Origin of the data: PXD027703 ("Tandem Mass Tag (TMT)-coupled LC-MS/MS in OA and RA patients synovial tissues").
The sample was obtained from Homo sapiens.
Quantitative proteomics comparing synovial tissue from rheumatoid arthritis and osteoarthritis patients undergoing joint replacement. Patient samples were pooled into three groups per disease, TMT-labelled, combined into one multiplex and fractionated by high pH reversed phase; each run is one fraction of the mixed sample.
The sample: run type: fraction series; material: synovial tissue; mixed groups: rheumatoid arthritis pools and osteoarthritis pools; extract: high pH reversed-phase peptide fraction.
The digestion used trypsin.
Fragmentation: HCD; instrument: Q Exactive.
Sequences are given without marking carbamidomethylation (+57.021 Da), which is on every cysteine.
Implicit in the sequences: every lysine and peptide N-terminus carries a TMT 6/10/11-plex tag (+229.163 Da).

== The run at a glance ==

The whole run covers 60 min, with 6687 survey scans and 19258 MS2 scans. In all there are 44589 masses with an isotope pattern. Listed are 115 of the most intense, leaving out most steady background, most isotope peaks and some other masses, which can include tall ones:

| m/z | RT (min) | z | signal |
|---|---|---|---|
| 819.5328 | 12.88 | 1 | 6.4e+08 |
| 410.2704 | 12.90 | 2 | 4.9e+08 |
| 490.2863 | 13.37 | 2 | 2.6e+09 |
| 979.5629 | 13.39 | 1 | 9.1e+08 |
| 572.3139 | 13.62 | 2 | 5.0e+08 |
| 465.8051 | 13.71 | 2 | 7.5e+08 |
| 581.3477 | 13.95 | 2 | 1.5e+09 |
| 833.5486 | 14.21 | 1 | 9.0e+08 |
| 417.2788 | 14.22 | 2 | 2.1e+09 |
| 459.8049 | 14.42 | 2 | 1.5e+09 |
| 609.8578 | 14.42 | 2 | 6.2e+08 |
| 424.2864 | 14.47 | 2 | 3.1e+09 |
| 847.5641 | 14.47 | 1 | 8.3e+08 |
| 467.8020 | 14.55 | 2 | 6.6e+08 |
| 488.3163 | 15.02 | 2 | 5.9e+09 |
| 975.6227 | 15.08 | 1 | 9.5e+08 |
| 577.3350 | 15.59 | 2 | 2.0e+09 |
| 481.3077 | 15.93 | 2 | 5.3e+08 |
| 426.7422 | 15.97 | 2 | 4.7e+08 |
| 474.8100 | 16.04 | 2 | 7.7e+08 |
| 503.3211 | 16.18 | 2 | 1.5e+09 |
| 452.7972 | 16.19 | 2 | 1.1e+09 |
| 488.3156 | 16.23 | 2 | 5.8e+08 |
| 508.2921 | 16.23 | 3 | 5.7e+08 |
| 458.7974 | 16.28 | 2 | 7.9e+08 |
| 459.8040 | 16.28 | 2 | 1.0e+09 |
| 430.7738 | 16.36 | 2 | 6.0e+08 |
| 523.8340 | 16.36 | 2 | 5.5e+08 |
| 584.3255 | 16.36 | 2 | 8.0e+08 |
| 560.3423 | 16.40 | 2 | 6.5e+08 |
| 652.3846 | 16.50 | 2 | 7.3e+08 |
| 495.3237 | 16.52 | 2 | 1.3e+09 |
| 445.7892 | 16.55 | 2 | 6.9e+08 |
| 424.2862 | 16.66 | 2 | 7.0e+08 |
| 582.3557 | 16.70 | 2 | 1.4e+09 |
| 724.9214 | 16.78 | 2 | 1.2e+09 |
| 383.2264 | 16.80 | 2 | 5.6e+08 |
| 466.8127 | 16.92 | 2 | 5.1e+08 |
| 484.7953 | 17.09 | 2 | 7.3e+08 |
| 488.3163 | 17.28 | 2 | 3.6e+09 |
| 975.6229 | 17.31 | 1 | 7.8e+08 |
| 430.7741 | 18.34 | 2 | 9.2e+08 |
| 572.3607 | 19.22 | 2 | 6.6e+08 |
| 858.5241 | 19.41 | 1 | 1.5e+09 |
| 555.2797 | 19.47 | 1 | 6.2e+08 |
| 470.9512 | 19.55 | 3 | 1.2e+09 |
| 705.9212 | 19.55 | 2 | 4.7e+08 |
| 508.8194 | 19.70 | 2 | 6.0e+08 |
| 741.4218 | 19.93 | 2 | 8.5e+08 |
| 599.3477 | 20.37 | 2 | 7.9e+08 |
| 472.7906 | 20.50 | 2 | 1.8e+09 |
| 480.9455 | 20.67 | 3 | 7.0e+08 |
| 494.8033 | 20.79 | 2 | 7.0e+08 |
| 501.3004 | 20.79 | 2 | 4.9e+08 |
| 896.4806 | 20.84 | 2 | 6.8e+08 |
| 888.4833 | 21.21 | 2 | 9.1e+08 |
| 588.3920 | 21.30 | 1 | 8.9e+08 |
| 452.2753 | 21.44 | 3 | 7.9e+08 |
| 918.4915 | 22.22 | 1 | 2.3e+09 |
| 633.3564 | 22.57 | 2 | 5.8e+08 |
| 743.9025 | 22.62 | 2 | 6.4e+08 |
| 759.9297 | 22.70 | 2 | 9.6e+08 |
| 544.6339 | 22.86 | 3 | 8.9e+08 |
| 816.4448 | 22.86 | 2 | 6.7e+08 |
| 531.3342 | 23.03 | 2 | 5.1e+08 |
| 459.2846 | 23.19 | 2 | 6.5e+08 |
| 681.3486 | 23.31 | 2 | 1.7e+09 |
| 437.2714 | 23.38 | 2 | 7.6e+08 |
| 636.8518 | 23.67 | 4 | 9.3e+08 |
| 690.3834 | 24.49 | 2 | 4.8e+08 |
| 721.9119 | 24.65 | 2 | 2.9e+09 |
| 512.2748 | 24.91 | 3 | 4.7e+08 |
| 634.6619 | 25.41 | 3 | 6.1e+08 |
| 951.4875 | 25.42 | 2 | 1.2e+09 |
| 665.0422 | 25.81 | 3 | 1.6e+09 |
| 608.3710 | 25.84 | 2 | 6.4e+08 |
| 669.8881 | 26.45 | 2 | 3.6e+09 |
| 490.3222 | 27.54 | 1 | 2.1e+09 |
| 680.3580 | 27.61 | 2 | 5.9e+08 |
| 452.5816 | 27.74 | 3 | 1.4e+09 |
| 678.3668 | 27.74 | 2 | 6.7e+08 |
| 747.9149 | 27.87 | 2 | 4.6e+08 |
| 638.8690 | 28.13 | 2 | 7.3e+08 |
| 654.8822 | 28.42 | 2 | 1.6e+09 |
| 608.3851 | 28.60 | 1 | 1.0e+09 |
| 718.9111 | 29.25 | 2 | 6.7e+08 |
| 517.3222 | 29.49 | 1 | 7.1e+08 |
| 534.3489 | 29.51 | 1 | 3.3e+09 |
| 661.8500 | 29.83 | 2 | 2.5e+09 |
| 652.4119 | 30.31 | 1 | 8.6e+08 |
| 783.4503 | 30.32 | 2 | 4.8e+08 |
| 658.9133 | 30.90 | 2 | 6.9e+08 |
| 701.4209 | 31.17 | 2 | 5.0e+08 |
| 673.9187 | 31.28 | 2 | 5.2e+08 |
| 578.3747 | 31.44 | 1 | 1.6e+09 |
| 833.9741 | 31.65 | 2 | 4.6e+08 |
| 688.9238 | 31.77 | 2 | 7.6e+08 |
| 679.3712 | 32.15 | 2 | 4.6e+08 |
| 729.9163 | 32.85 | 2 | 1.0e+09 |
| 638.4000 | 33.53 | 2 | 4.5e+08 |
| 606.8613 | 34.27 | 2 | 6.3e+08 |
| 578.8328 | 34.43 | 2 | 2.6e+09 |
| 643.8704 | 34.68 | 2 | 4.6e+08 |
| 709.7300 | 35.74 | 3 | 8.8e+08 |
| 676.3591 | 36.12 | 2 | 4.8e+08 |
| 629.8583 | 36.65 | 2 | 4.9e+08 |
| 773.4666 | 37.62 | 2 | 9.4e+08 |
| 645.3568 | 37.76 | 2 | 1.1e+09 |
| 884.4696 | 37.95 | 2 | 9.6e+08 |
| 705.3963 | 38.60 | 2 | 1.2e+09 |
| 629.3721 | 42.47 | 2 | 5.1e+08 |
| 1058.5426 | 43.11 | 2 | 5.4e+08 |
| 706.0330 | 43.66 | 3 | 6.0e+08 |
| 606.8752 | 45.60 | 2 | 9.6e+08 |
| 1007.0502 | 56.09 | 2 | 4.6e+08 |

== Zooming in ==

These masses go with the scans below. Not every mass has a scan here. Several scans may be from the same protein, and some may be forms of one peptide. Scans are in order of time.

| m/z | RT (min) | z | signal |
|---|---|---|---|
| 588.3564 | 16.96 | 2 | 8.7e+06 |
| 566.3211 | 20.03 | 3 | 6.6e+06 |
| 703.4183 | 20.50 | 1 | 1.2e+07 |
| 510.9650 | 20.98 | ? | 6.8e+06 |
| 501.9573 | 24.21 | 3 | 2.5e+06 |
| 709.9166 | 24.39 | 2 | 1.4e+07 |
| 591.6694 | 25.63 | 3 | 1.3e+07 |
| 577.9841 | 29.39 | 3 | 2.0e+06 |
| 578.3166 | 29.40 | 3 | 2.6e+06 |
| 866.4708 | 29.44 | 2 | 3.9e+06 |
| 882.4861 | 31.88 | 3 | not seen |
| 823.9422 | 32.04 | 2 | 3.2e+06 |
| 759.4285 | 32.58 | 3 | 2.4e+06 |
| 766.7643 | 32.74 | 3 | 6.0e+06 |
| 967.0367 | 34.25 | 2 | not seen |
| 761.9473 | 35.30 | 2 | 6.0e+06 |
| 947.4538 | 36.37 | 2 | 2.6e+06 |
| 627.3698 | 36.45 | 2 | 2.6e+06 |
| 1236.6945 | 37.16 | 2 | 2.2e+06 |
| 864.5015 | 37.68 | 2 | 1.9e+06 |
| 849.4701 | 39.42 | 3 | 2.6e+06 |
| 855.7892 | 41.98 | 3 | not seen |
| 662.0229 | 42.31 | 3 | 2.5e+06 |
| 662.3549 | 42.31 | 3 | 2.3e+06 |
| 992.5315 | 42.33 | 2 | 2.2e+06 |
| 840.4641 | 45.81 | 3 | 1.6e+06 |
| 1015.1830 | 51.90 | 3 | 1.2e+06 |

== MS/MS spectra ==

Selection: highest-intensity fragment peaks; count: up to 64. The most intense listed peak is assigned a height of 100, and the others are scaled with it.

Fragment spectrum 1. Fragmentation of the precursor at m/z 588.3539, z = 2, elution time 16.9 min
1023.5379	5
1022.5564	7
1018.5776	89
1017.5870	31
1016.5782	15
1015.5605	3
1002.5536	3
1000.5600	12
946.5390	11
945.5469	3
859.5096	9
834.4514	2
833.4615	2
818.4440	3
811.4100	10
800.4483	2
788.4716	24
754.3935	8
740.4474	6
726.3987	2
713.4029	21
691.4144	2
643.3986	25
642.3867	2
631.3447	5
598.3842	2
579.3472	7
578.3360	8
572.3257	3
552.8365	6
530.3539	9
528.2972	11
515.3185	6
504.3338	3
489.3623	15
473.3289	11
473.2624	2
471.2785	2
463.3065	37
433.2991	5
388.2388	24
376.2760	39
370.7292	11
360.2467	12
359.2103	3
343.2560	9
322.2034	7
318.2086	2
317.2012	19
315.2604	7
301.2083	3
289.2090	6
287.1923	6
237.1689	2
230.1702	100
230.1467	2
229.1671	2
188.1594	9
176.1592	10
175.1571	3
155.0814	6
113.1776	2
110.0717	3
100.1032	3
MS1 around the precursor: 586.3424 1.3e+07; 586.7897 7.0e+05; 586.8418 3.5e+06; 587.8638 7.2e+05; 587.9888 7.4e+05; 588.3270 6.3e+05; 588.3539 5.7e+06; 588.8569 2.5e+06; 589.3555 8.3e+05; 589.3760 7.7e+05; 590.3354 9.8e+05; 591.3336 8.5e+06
Annotated peaks: 376.2760 (y1+); 463.3065 (y2+); 578.3360 (y3+); 691.4144 (y4+); 788.4716 (y5+); 859.5096 (y6+); 317.2012 (b1+); 388.2388 (b2+); 598.3842 (b4+); 713.4029 (b5+); 289.2090 (a1+); 360.2467 (a2+); 579.3472 (precursor-H2O++); 230.1702 (intact tag)
Top candidate: SAPLDSK
Reliability: 0.99

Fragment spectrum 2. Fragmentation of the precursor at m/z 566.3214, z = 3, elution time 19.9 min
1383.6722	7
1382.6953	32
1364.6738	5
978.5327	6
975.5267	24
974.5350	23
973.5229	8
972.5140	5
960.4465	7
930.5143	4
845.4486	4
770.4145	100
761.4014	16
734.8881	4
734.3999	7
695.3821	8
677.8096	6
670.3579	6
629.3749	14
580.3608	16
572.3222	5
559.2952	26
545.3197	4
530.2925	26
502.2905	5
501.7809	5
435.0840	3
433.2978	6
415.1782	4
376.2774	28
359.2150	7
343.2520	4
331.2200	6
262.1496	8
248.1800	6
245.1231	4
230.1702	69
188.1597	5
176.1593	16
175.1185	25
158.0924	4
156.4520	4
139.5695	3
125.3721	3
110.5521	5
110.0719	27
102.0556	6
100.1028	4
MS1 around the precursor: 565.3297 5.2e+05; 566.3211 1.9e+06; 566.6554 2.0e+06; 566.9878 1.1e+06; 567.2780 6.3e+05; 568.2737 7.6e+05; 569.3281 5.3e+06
Annotated peaks: 376.2774 (y1+); 433.2978 (y2+); 580.3608 (y3+); 695.3821 (y4+); 359.2150 (b1+); 501.7809 (b5++); 559.2952 (b6++); 331.2200 (a1+); 502.2905 (a3+); 102.0556 (immonium E); 230.1702 (intact tag)
Top candidate: EGNKDDFGK
Reliability: 0.99

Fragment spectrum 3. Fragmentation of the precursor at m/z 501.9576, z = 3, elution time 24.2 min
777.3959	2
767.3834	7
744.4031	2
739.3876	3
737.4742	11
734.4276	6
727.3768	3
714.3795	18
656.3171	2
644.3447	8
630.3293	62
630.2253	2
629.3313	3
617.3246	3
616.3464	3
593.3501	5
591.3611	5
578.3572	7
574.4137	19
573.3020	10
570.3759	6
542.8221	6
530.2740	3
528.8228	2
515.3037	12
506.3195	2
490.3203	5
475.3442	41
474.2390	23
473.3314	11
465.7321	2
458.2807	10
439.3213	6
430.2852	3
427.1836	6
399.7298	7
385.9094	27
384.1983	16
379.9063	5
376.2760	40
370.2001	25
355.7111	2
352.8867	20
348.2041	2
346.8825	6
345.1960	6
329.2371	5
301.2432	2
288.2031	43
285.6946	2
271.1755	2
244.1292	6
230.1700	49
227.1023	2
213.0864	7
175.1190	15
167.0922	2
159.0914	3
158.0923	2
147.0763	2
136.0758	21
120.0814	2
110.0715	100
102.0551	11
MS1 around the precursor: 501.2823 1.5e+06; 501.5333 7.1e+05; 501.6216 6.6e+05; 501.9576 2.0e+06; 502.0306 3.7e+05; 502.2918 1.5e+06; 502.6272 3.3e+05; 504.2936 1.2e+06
Annotated peaks: 376.2760 (y1+); 475.3442 (y2+); 574.4137 (y3+); 737.4742 (y4+); 474.2390 (b2+); 573.3020 (b3+); 630.3293 (b4+); 767.3834 (b5+); 384.1983 (b5++); 465.7321 (b6++); 102.0551 (immonium E); 110.0715 (immonium H); 136.0758 (immonium Y); 230.1700 (intact tag)
Top candidate: EDVGHYVVK
Reliability: 0.98

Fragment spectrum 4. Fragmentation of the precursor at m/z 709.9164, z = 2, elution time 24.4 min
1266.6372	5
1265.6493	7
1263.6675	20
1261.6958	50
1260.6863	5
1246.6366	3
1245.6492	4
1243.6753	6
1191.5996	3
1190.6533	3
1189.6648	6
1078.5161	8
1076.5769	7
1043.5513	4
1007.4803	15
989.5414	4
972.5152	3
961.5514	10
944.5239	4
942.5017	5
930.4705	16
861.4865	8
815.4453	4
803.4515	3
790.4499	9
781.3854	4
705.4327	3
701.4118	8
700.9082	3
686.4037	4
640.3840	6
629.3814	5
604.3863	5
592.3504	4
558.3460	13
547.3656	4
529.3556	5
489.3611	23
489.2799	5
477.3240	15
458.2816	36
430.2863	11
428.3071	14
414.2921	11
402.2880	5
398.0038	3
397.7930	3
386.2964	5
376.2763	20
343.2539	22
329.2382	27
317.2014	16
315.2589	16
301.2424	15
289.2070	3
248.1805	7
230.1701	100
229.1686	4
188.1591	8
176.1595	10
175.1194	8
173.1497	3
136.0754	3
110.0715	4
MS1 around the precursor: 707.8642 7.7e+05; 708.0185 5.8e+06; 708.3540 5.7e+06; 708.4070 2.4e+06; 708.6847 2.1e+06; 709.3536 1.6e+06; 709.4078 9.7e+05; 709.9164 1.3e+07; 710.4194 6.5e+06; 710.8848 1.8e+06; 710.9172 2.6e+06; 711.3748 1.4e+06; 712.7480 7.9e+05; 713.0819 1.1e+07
Annotated peaks: 376.2763 (y1+); 489.3611 (y2+); 604.3863 (y3+); 790.4499 (y5+); 861.4865 (y6+); 989.5414 (y7+); 317.2014 (b1+); 430.2863 (b2+); 558.3460 (b3+); 629.3814 (b4+); 686.4037 (b5+); 815.4453 (b6+); 930.4705 (b7+); 1043.5513 (b8+); 972.5152 (y7-NH3+); 289.2070 (a1+); 402.2880 (a2+); 700.9082 (precursor-H2O++); 230.1701 (intact tag)
Top candidate: SIQAGEDLK
Reliability: 0.99

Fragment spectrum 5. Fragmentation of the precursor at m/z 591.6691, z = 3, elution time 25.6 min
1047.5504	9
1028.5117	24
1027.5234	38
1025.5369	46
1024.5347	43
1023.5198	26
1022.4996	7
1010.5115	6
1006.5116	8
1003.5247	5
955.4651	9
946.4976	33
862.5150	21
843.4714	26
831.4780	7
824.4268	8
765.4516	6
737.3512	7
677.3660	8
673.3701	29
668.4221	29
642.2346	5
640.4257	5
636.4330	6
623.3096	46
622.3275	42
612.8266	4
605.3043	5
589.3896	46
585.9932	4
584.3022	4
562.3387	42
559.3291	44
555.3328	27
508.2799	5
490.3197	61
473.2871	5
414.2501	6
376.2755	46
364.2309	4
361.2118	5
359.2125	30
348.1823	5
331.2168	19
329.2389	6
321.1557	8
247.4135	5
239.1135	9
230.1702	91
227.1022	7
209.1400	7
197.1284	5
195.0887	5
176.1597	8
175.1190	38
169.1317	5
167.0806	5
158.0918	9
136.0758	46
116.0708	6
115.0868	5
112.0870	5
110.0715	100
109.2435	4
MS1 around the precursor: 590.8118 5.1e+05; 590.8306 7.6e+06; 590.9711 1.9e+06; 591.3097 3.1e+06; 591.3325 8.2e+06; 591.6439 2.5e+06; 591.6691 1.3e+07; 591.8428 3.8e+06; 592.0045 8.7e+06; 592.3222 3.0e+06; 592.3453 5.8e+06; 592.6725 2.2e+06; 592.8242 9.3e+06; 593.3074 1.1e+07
Annotated peaks: 376.2755 (y1+); 490.3197 (y2+); 589.3896 (y3+); 414.2501 (y5++); 359.2125 (b1+); 555.3328 (b3+); 668.4221 (b4+); 831.4780 (b5+); 946.4976 (b6+); 1047.5504 (b7+); 473.2871 (y2-NH3+); 331.2168 (a1+); 640.4257 (a4+); 585.9932 (precursor-NH3+++); 110.0715 (immonium H); 136.0758 (immonium Y); 230.1702 (intact tag)
Top candidate: EPVLYDTHVNK
Reliability: 0.99

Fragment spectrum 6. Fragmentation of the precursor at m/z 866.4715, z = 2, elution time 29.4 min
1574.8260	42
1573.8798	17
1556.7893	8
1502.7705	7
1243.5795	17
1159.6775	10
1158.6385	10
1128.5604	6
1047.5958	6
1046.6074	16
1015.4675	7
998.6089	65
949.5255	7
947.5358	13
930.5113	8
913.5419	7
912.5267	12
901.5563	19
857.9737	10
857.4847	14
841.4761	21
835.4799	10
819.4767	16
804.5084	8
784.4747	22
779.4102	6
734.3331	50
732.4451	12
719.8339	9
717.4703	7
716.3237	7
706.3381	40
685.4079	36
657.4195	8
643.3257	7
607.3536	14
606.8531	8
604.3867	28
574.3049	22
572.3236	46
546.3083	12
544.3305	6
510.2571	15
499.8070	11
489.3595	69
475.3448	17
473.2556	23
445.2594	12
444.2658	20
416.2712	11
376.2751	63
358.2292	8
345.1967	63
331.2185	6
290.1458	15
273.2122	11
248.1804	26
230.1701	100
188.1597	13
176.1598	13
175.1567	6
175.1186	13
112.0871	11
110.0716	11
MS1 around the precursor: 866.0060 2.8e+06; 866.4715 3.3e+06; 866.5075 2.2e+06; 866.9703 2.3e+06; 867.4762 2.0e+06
Annotated peaks: 376.2751 (y1+); 489.3595 (y2+); 604.3867 (y3+); 717.4703 (y4+); 804.5084 (y5+); 901.5563 (y6+); 998.6089 (y7+); 499.8070 (y7++); 1158.6385 (y8+); 345.1967 (b1+); 473.2556 (b2+); 574.3049 (b3+); 734.3331 (b4+); 1015.4675 (b7+); 1128.5604 (b8+); 1243.5795 (b9+); 716.3237 (b4-H2O+); 445.2594 (a2+); 546.3083 (a3+); 706.3381 (a4+); 510.2571 (int. PPSID); 230.1701 (intact tag)
Top candidate: DQTCPPSIDLK
Reliability: 0.99

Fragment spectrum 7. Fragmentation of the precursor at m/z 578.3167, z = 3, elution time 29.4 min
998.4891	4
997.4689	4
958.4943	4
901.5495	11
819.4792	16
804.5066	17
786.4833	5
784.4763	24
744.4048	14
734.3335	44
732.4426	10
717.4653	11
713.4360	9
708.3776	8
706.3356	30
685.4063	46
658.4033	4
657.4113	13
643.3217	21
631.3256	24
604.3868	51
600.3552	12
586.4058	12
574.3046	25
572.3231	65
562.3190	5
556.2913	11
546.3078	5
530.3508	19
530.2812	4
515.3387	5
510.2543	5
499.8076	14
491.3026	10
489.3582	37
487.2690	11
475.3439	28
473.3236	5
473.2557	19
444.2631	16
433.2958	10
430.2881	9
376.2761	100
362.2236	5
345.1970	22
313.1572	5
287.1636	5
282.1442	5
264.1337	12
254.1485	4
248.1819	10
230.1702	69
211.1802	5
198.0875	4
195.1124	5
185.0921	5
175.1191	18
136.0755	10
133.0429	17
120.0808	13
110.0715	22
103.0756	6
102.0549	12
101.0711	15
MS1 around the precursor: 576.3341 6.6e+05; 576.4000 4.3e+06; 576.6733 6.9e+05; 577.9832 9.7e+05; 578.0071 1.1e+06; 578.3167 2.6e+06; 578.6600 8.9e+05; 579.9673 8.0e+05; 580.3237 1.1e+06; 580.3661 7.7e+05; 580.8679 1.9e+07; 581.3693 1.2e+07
Annotated peaks: 376.2761 (y1+); 489.3582 (y2+); 604.3868 (y3+); 717.4653 (y4+); 804.5066 (y5+); 901.5495 (y6+); 499.8076 (y7++); 345.1970 (b1+); 473.2557 (b2+); 574.3046 (b3+); 734.3335 (b4+); 556.2913 (b3-H2O+); 997.4689 (b7-H2O+); 546.3078 (a3+); 706.3356 (a4+); 264.1337 (int. PPS-H2O); 282.1442 (int. PPS); 510.2543 (int. PPSID); 101.0711 (immonium Q); 133.0429 (immonium C(cam)); 230.1702 (intact tag)
Top candidate: DQTCPPSIDLK at M+1
Reliability: 0.99

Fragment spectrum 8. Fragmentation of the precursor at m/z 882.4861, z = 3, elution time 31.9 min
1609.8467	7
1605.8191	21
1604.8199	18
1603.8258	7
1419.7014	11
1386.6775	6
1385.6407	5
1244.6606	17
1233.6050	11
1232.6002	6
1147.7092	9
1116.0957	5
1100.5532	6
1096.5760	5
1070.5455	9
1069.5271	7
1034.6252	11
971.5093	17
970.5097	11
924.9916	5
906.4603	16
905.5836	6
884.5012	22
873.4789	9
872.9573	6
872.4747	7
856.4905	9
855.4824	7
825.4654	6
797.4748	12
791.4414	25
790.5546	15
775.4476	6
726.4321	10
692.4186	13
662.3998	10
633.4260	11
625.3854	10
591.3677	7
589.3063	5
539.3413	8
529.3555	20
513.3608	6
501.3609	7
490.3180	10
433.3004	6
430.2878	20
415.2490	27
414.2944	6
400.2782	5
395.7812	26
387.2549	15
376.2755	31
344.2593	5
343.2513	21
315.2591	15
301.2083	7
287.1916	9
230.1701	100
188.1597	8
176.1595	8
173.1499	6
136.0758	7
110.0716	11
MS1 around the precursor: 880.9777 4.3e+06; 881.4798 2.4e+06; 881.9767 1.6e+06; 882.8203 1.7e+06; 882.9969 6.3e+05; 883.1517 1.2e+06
Annotated peaks: 376.2755 (y1+); 790.5546 (y3+); 395.7812 (y3++); 905.5836 (y4+); 1034.6252 (y5+); 1147.7092 (y6+); 775.4476 (y9++); 924.9916 (y12++); 1116.0957 (y16++); 287.1916 (b1+); 415.2490 (b2+); 625.3854 (b4+); 726.4321 (b5+); 797.4748 (b6+); 884.5012 (b7+); 1096.5760 (b9+); 1385.6407 (b11+); 872.4747 (y11-H2O++); 872.9573 (y11-NH3++); 387.2549 (a2+); 230.1701 (intact tag)
Top candidate: GQPLTASPDCEIIEDGKK
Reliability: 0.99

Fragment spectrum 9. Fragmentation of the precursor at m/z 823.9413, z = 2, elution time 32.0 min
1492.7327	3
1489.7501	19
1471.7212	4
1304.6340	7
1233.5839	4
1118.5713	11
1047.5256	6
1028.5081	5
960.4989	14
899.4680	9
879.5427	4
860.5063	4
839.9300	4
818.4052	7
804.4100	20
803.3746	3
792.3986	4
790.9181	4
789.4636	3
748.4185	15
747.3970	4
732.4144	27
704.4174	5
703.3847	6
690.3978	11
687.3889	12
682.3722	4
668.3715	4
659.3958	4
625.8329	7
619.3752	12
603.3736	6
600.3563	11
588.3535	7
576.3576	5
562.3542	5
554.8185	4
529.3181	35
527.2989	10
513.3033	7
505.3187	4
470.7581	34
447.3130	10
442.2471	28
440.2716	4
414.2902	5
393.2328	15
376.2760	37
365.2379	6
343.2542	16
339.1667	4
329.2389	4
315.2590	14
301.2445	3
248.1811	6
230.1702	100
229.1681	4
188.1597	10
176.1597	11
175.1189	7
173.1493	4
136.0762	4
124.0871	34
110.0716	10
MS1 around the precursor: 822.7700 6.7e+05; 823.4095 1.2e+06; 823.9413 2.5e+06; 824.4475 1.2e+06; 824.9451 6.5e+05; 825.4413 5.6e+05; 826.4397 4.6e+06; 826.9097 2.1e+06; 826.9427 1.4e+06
Annotated peaks: 376.2760 (y1+); 562.3542 (y2+); 619.3752 (y3+); 748.4185 (y4+); 960.4989 (y6+); 1047.5256 (y7+); 1118.5713 (y8+); 1233.5839 (y9+); 1304.6340 (y10+); 343.2542 (b1+); 414.2902 (b2+); 529.3181 (b3+); 600.3563 (b4+); 687.3889 (b5+); 899.4680 (b7+); 1028.5081 (b8+); 315.2590 (a1+); 659.3958 (a5+); 230.1702 (intact tag)
Top candidate: IADASPDEGWK
Reliability: 0.99

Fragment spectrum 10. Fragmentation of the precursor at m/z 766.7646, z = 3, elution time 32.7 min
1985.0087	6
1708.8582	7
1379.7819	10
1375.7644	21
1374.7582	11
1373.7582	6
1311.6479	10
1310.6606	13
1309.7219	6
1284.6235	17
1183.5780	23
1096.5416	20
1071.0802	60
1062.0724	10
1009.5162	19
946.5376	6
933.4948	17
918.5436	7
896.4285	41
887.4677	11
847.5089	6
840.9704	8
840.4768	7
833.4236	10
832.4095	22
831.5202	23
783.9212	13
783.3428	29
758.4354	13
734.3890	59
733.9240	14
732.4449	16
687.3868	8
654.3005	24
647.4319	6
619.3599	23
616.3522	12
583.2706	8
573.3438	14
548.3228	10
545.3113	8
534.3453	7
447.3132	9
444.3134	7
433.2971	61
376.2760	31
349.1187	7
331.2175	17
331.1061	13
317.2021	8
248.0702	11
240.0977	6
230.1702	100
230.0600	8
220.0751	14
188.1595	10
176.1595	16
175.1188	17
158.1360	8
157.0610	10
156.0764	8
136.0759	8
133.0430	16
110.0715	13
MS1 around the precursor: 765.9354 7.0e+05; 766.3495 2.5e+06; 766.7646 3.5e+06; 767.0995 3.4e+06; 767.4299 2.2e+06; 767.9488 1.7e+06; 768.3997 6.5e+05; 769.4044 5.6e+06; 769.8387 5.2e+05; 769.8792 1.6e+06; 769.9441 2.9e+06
Annotated peaks: 376.2760 (y1+); 433.2971 (y2+); 548.3228 (y3+); 619.3599 (y4+); 732.4449 (y5+); 831.5202 (y6+); 946.5376 (y7+); 331.2175 (b1+); 573.3438 (b3+); 734.3890 (b9++); 783.9212 (b10++); 933.4948 (b13++); 136.0759 (immonium Y); 230.1702 (intact tag)
Top candidate: TLESGDKYDVIADGK
Reliability: 0.99
Probable co-eluting peptide: SVEAAAELSAK, 2+, precursor 767.45. Ions: 447.3132 (y2+); 534.3453 (y3+); 545.3113 (b3+); 616.3522 (b4+); 647.4319 (y4+); 687.3868 (b5+); 847.5089 (y6+); 887.4677 (b7+); 918.5436 (y7+)

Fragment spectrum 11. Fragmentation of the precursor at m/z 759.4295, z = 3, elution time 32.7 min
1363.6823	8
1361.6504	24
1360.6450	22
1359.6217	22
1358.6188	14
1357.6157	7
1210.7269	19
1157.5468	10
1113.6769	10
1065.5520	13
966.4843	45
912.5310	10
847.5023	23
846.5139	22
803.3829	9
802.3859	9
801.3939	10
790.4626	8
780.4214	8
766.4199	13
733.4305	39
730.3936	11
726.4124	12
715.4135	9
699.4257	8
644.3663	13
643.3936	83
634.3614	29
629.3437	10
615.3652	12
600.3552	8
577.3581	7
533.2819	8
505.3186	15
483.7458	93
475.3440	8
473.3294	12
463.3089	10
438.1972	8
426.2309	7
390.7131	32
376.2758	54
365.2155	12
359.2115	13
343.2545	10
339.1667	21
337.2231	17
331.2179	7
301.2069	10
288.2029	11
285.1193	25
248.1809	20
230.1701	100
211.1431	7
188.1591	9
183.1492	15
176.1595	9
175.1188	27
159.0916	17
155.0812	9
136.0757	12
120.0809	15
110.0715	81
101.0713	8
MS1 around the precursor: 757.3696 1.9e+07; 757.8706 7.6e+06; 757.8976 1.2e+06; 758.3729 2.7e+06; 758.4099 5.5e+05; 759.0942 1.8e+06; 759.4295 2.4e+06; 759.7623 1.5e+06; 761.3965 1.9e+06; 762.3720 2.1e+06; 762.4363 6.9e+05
Annotated peaks: 376.2758 (y1+); 505.3186 (y2+); 634.3614 (y3+); 733.4305 (y4+); 846.5139 (y5+); 1113.6769 (y8+); 1210.7269 (y9+); 301.2069 (b1+); 780.4214 (b6+); 390.7131 (b6++); 426.2309 (b7++); 966.4843 (b8+); 483.7458 (b8++); 1065.5520 (b9+); 533.2819 (b9++); 715.4135 (y4-H2O+); 365.2155 (int. PGPI); 110.0715 (immonium H); 230.1701 (intact tag)
Top candidate: AGVGEHADVPGPIIVEEK at M+1
Reliability: 0.99

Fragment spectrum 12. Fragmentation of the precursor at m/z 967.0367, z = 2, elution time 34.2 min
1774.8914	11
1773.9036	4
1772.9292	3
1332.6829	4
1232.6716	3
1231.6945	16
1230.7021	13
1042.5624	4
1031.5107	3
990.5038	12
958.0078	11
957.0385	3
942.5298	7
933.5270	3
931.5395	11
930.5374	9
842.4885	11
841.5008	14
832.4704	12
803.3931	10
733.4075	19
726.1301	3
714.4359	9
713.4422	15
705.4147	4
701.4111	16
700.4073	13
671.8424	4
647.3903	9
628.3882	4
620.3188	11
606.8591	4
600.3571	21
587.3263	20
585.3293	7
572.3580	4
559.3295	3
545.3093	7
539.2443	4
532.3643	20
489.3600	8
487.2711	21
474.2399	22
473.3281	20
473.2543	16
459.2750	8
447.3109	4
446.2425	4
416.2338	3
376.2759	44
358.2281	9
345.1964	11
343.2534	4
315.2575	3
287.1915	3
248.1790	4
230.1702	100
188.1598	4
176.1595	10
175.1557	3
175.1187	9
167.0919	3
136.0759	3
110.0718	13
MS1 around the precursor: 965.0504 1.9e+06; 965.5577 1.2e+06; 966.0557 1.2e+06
Annotated peaks: 376.2759 (y1+); 489.3600 (y2+); 990.5038 (y6+); 1332.6829 (y9+); 287.1915 (b1+); 416.2338 (b2+); 487.2711 (b3+); 600.3571 (b4+); 713.4422 (b5+); 841.5008 (b6+); 942.5298 (b7+); 459.2750 (a3+); 572.3580 (a4+); 958.0078 (precursor-NH3++); 230.1702 (intact tag)
Top candidate: GEALLQTPDCEIK at M+1
Reliability: 0.90

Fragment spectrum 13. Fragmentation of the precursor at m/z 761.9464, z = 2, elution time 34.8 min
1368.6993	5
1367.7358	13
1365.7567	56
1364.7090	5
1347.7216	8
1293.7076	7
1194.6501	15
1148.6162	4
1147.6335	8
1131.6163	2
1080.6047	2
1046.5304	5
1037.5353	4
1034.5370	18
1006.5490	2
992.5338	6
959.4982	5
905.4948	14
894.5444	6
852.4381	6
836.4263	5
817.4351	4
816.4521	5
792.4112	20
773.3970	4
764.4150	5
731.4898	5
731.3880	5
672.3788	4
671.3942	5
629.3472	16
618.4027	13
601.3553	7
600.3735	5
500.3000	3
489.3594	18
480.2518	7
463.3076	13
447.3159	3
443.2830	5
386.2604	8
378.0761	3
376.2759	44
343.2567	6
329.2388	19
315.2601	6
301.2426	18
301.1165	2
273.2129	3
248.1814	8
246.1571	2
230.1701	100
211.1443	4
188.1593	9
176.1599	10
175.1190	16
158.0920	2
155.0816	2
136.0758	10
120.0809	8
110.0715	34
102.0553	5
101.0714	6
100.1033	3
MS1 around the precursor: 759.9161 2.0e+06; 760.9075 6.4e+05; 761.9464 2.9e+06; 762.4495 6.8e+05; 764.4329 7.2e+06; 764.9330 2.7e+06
Annotated peaks: 376.2759 (y1+); 489.3594 (y2+); 618.4027 (y3+); 731.4898 (y4+); 894.5444 (y5+); 1080.6047 (y7+); 1194.6501 (y9+); 329.2388 (b1+); 386.2604 (b2+); 443.2830 (b3+); 500.3000 (b4+); 629.3472 (b5+); 792.4112 (b6+); 905.4948 (b7+); 1034.5370 (b8+); 1147.6335 (b9+); 301.2426 (a1+); 601.3553 (a5+); 764.4150 (a6+); 301.1165 (int. GGGE); 102.0553 (immonium E); 136.0758 (immonium Y); 230.1701 (intact tag)
Top candidate: VGGGEYIELK
Reliability: 0.99

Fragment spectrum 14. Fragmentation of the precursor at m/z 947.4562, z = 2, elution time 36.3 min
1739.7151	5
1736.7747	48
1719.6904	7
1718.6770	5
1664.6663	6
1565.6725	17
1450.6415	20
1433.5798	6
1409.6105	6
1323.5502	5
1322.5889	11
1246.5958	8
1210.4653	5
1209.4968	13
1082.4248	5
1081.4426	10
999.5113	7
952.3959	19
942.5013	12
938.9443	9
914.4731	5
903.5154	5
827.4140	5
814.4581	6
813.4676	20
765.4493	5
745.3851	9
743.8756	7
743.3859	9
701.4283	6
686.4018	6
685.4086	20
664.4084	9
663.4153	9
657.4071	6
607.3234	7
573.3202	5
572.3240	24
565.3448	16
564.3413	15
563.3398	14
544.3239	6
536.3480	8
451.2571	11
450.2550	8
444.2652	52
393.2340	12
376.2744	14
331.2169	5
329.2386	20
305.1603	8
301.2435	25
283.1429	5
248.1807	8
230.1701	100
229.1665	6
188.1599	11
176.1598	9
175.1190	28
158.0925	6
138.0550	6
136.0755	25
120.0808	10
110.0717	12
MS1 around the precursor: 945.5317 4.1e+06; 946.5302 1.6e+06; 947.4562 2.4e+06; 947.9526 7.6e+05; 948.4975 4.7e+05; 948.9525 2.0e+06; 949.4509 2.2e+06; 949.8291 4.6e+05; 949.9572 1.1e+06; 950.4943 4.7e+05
Annotated peaks: 175.1190 (y1+); 952.3959 (y7+); 1081.4426 (y8+); 1209.4968 (y9+); 1322.5889 (y10+); 1450.6415 (y11+); 1565.6725 (y12+); 329.2386 (b1+); 444.2652 (b2+); 572.3240 (b3+); 685.4086 (b4+); 813.4676 (b5+); 942.5013 (b6+); 1246.5958 (b9+); 158.0925 (y1-NH3+); 305.1603 (y2-NH3+); 301.2435 (a1+); 544.3239 (a3+); 938.9443 (precursor-NH3++); 120.0808 (immonium F); 136.0755 (immonium Y); 230.1701 (intact tag)
Top candidate: VDQLQEGCSYYFR
Reliability: 0.99

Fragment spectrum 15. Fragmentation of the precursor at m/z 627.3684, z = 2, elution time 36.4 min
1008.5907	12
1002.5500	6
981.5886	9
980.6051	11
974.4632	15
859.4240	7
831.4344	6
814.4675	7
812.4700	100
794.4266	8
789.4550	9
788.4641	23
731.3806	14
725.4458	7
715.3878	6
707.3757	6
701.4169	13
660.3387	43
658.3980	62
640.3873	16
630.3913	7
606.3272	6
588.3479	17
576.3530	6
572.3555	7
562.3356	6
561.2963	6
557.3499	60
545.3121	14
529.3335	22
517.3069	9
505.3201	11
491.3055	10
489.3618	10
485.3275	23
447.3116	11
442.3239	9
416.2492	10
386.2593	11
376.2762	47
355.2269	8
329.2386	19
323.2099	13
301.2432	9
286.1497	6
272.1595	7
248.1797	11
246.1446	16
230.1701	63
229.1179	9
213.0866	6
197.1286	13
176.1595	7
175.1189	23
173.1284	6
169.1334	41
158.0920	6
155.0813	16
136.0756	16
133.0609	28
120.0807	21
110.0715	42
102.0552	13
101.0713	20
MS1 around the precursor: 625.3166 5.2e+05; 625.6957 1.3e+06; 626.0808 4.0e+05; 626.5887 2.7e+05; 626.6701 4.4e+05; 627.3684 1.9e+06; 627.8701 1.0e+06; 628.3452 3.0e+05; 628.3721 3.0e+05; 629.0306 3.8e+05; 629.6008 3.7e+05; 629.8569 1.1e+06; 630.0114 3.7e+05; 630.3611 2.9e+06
Annotated peaks: 133.0609 (y1+); 246.1446 (y2+); 329.2386 (b1+); 442.3239 (b2+); 557.3499 (b3+); 658.3980 (b4+); 812.4700 (b6+); 1008.5907 (b8+); 229.1179 (y2-NH3+); 640.3873 (b4-H2O+); 301.2432 (a1+); 230.1701 (intact tag)
Top candidate: VLDTPGPVLN
Reliability: 0.99

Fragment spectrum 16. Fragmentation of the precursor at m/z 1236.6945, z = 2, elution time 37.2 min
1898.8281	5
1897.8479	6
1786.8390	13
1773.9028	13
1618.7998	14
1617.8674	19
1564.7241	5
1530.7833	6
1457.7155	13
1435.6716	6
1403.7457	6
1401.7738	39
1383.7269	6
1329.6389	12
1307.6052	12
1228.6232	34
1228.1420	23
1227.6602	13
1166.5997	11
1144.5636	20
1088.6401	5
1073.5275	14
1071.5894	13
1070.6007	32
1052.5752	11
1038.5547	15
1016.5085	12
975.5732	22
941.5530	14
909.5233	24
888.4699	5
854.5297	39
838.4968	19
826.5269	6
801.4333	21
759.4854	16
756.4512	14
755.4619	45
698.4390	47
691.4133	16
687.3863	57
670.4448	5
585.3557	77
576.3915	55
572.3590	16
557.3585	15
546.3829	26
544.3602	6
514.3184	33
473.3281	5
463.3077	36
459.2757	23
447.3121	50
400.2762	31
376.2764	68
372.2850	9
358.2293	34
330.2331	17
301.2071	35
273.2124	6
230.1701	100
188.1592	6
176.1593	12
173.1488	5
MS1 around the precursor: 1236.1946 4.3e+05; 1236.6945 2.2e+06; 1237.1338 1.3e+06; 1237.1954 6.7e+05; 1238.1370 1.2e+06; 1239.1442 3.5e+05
Annotated peaks: 376.2764 (y1+); 447.3121 (y2+); 546.3829 (y3+); 759.4854 (y5+); 975.5732 (y7+); 1088.6401 (y8+); 1401.7738 (y11+); 1617.8674 (y13+); 301.2071 (b1+); 400.2762 (b2+); 514.3184 (b3+); 585.3557 (b4+); 698.4390 (b5+); 755.4619 (b6+); 854.5297 (b7+); 941.5530 (b8+); 1070.6007 (b9+); 1383.7269 (b12+); 273.2124 (a1+); 372.2850 (a2+); 557.3585 (a4+); 670.4448 (a5+); 1227.6602 (precursor-NH3++); 230.1701 (intact tag)
Top candidate: AVNAIGVSEPSEISENVVAK at M+1
Reliability: 0.99

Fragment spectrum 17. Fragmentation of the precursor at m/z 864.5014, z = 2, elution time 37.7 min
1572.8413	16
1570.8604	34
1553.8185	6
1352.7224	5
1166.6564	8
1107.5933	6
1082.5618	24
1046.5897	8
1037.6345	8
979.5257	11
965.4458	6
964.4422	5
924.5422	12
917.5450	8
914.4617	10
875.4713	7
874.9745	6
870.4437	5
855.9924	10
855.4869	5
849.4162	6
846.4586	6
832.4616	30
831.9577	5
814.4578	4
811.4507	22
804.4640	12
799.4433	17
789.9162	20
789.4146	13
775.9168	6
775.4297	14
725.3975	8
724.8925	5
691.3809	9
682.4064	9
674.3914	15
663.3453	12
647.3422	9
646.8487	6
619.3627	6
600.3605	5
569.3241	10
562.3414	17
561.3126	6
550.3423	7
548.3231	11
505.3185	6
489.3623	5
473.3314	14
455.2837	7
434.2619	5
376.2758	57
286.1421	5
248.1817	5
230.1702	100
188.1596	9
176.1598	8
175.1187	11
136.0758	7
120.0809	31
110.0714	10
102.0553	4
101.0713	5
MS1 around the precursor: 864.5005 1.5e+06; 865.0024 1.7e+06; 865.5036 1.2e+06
Annotated peaks: 376.2758 (y1+); 505.3185 (y2+); 562.3414 (y3+); 691.3809 (y4+); 804.4640 (y5+); 917.5450 (y6+); 1046.5897 (y7+); 455.2837 (b2+); 569.3241 (b3+); 682.4064 (b4+); 811.4507 (b5+); 924.5422 (b6+); 1037.6345 (b7+); 1166.6564 (b8+); 1352.7224 (b10+); 855.4869 (precursor-H2O++); 855.9924 (precursor-NH3++); 101.0713 (immonium Q); 102.0553 (immonium E); 230.1702 (intact tag)
Top candidate: PQNLEILEGEK
Reliability: 0.99

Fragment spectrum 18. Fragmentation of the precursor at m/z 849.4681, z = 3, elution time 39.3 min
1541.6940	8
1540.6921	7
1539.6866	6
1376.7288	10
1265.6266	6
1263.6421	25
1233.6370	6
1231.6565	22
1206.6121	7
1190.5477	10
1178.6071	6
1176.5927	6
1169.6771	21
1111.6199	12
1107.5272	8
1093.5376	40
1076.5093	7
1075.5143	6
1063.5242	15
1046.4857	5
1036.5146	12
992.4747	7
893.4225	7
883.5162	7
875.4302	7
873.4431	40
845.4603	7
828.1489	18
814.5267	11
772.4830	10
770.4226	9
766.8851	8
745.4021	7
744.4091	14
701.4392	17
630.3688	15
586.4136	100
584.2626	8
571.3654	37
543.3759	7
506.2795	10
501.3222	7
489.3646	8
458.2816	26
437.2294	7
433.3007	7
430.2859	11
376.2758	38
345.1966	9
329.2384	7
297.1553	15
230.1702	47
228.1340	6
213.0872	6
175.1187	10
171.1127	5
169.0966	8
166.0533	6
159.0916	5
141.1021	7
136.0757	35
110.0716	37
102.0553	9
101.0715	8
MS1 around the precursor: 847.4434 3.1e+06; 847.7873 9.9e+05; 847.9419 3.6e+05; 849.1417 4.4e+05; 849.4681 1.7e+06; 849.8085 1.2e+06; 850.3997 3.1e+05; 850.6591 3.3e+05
Annotated peaks: 376.2758 (y1+); 489.3646 (y2+); 586.4136 (y3+); 701.4392 (y4+); 772.4830 (y5+); 1169.6771 (y9+); 329.2384 (b1+); 430.2859 (b2+); 501.3222 (b3+); 630.3688 (b4+); 744.4091 (b5+); 873.4431 (b6+); 1036.5146 (b7+); 1093.5376 (b8+); 1206.6121 (b9+); 1263.6421 (b10+); 1376.7288 (b11+); 1076.5093 (b8-NH3+); 845.4603 (a6+); 141.1021 (int. PA-CO); 169.0966 (int. PA); 171.1127 (int. GI); 213.0872 (int. DP); 228.1340 (int. GIG); 297.1553 (int. PAQ); 101.0715 (immonium Q); 102.0553 (immonium E); 136.0757 (immonium Y); 230.1702 (intact tag)
Top candidate: VTAENEYGIGLPAQTADPIK at M+1
Reliability: 0.99

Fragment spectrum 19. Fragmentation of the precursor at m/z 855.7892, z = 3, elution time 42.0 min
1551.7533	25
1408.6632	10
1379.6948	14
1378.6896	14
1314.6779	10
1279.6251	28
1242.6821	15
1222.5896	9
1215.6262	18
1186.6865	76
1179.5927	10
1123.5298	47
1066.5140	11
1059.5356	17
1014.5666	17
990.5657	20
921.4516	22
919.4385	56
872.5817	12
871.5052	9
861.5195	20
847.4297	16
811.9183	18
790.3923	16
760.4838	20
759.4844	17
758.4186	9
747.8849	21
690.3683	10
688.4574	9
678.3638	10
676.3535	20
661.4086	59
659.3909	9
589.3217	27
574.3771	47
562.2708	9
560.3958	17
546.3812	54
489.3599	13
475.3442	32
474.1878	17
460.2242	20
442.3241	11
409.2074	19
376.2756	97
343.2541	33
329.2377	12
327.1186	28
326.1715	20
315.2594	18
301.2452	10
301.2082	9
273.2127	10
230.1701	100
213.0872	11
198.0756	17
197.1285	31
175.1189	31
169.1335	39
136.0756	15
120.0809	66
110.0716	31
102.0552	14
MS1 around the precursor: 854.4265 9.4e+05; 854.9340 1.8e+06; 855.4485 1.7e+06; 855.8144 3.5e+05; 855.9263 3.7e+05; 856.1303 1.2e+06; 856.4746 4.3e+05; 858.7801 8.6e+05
Annotated peaks: 376.2756 (y1+); 475.3442 (y2+); 546.3812 (y3+); 661.4086 (y4+); 760.4838 (y5+); 861.5195 (y6+); 990.5657 (y7+); 1186.6865 (y9+); 329.2377 (b1+); 676.3535 (b4+); 790.3923 (b5+); 919.4385 (b6+); 1066.5140 (b7+); 1123.5298 (b8+); 1222.5896 (b9+); 1279.6251 (b10+); 1378.6896 (b11+); 1059.5356 (b8-CH4SO+); 1215.6262 (b10-CH4SO+); 301.2452 (a1+); 169.1335 (int. VP-CO); 197.1285 (int. VP); 326.1715 (int. PVE); 102.0552 (immonium E); 120.0809 (immonium F); 230.1701 (intact tag); 1379.6948 (b11+ M+1)
Top candidate: VM(ox)AENEFGVGVPVETVDAVK at M+1
Reliability: 0.90

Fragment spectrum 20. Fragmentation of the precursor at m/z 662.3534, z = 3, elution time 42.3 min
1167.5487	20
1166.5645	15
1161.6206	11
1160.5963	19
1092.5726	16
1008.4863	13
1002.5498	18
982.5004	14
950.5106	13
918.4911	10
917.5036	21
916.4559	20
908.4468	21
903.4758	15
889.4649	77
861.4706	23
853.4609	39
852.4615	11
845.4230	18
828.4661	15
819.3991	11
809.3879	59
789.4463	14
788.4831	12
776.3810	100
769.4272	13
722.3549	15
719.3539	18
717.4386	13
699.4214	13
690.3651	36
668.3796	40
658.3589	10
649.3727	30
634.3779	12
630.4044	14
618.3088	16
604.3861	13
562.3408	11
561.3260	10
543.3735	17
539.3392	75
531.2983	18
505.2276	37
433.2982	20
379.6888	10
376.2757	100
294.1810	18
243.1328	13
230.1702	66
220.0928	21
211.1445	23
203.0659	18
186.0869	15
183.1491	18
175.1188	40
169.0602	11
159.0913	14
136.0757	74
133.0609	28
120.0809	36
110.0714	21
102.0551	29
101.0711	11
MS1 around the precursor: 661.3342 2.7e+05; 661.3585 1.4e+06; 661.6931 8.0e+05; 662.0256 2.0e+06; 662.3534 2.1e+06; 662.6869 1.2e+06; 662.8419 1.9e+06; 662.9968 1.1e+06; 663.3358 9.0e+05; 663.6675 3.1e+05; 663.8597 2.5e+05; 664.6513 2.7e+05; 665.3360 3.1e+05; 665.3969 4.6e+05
Annotated peaks: 376.2757 (y1+); 539.3392 (y2+); 668.3796 (y3+); 853.4609 (y5+); 982.5004 (y6+); 505.2276 (b2+); 618.3088 (b3+); 719.3539 (b4+); 776.3810 (b5+); 889.4649 (b6+); 1002.5498 (b7+); 861.4706 (a6+); 101.0711 (immonium Q); 102.0551 (immonium E); 136.0757 (immonium Y); 230.1702 (intact tag)
Top candidate: CDITGLLEGQEYK at M+1
Reliability: 0.99

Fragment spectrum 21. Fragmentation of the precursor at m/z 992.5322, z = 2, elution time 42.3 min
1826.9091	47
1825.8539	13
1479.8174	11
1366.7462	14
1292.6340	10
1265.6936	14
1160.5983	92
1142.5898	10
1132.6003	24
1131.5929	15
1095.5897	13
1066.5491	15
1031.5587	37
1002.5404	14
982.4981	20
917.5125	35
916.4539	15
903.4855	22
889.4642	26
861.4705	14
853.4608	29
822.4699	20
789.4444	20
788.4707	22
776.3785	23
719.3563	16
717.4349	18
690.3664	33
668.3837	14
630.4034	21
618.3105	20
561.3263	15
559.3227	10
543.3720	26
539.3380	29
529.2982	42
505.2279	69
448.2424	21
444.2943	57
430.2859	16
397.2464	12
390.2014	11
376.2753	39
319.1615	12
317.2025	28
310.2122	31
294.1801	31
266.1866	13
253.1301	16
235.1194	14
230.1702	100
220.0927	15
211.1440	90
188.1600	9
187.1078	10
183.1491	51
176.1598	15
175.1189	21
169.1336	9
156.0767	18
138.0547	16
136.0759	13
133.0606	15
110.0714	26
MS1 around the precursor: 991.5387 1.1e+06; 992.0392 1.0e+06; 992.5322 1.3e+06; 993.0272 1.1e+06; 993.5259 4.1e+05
Annotated peaks: 376.2753 (y1+); 539.3380 (y2+); 668.3837 (y3+); 853.4608 (y5+); 982.4981 (y6+); 1095.5897 (y7+); 1265.6936 (y9+); 1366.7462 (y10+); 1479.8174 (y11+); 390.2014 (b1+); 505.2279 (b2+); 618.3105 (b3+); 719.3563 (b4+); 776.3785 (b5+); 889.4642 (b6+); 1002.5404 (b7+); 1131.5929 (b8+); 861.4705 (a6+); 136.0759 (immonium Y); 230.1702 (intact tag)
Top candidate: CDITGLLEGQEYK
Reliability: 0.90

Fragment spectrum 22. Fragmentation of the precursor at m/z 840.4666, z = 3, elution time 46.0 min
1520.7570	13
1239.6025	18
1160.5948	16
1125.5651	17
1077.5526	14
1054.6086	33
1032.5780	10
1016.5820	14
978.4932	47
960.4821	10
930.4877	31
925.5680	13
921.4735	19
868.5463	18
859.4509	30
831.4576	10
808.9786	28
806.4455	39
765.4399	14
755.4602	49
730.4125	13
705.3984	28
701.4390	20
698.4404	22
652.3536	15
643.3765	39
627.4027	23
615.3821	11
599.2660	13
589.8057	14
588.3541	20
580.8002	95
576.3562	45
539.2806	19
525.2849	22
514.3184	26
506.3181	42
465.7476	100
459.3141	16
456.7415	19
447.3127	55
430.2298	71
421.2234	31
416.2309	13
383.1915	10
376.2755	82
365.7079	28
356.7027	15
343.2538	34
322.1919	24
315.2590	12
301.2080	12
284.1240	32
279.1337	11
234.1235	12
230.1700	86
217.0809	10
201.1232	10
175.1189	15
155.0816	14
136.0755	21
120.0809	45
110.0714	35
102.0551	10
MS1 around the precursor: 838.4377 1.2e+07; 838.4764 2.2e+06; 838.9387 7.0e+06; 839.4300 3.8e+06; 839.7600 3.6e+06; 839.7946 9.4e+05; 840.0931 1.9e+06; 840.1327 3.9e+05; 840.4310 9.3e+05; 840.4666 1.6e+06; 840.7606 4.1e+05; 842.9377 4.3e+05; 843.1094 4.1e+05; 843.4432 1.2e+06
Annotated peaks: 376.2755 (y1+); 652.3536 (y3+); 765.4399 (y4+); 301.2080 (b1+); 514.3184 (b3+); 627.4027 (b4+); 698.4404 (b5+); 755.4602 (b6+); 868.5463 (b7+); 925.5680 (b8+); 1054.6086 (b9+); 459.3141 (y2-CH4SO+); 588.3541 (y3-CH4SO+); 701.4390 (y4-CH4SO+); 1016.5820 (y7-CH4SO+); 102.0551 (immonium E); 230.1700 (intact tag)
Top candidate: AVNIAGIGEPGEVTDVIEM(ox)K at M+3
Reliability: 0.99

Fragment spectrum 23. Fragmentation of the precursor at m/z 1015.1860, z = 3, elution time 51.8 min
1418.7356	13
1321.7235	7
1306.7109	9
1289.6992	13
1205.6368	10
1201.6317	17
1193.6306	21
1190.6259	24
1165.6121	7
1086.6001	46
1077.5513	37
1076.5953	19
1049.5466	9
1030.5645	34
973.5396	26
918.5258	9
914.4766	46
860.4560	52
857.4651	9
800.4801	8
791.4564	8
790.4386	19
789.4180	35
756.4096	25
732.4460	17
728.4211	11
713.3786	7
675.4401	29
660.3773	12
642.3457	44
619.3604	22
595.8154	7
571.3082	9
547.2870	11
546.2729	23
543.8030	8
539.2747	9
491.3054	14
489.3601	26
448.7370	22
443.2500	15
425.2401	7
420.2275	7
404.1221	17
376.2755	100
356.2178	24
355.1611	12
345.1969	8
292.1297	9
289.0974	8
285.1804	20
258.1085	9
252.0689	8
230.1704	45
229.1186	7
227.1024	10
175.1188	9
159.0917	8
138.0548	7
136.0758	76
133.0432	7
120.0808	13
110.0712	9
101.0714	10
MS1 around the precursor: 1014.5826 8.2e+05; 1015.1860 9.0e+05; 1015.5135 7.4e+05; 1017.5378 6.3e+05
Annotated peaks: 376.2755 (y1+); 489.3601 (y2+); 675.4401 (y3+); 918.5258 (y5+); 1076.5953 (y7+); 1205.6368 (y8+); 345.1969 (b1+); 546.2729 (b4+); 756.4096 (b6+); 857.4651 (b7+); 914.4766 (b8+); 1077.5513 (b9+); 1190.6259 (b10+); 1289.6992 (b11+); 1418.7356 (b12+); 1049.5466 (a9+); 101.0714 (immonium Q); 136.0758 (immonium Y); 159.0917 (immonium W); 230.1704 (intact tag)
Top candidate: DGGSPITGYLVEYQEEGTQDWIK
Reliability: 0.99

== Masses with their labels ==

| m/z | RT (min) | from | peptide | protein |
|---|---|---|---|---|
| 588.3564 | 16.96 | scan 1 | SAPLDSK | TTN |
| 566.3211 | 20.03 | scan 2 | EGNKDDFGK | TTN |
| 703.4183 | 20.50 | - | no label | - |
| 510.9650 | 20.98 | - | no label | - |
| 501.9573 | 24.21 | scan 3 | EDVGHYVVK | TTN |
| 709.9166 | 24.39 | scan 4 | SIQAGEDLK | TTN |
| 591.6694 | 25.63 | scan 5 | EPVLYDTHVNK | TTN |
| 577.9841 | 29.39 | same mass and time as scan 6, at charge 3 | DQTCPPSIDLK | TTN |
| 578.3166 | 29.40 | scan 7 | DQTCPPSIDLK at M+1 | TTN |
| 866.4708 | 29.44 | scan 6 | DQTCPPSIDLK | TTN |
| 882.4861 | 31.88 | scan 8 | GQPLTASPDCEIIEDGKK | TTN |
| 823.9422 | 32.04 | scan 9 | IADASPDEGWK | TTN |
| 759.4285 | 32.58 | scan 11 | AGVGEHADVPGPIIVEEK at M+1 | TTN |
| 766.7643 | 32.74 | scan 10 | TLESGDKYDVIADGK | TTN |
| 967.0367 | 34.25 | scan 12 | GEALLQTPDCEIK at M+1 | TTN |
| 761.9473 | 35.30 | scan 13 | VGGGEYIELK | TTN |
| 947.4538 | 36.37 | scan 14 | VDQLQEGCSYYFR | TTN |
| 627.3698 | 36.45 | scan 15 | VLDTPGPVLN | TTN |
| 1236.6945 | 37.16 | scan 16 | AVNAIGVSEPSEISENVVAK at M+1 | TTN |
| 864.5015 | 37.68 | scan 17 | PQNLEILEGEK | TTN |
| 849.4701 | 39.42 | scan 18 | VTAENEYGIGLPAQTADPIK at M+1 | TTN |
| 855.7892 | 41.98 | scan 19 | VM(ox)AENEFGVGVPVETVDAVK at M+1 | TTN |
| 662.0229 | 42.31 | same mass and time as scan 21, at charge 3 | CDITGLLEGQEYK | TTN |
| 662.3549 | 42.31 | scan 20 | CDITGLLEGQEYK at M+1 | TTN |
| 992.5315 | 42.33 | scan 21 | CDITGLLEGQEYK | TTN |
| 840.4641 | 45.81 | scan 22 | AVNIAGIGEPGEVTDVIEM(ox)K at M+3 | TTN |
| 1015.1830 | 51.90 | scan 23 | DGGSPITGYLVEYQEEGTQDWIK | TTN |

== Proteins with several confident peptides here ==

- Scans 1, 2, 3, 4, 5, 6, 7, 8, 9, 10, 11, 12, 13, 14, 15, 16, 17, 18, 19, 20, 21, 22 and 23: 21 peptides of Titin (TTN, Q8WZ42). These scans cover residues 12714-12731, 13070-13082, 13485-13495, 13517-13531, 15289-15308, 15486-15495, 16181-16193, 17040-17050, 17089-17099, 17424-17443, 18363-18385, 19466-19476, 21791-21800, 22939-22951, 23140-23148, 23846-23863, 24034-24053, 25116-25135, 25249-25257, 25300-25308 and 25415-25421 of its 34350 residues.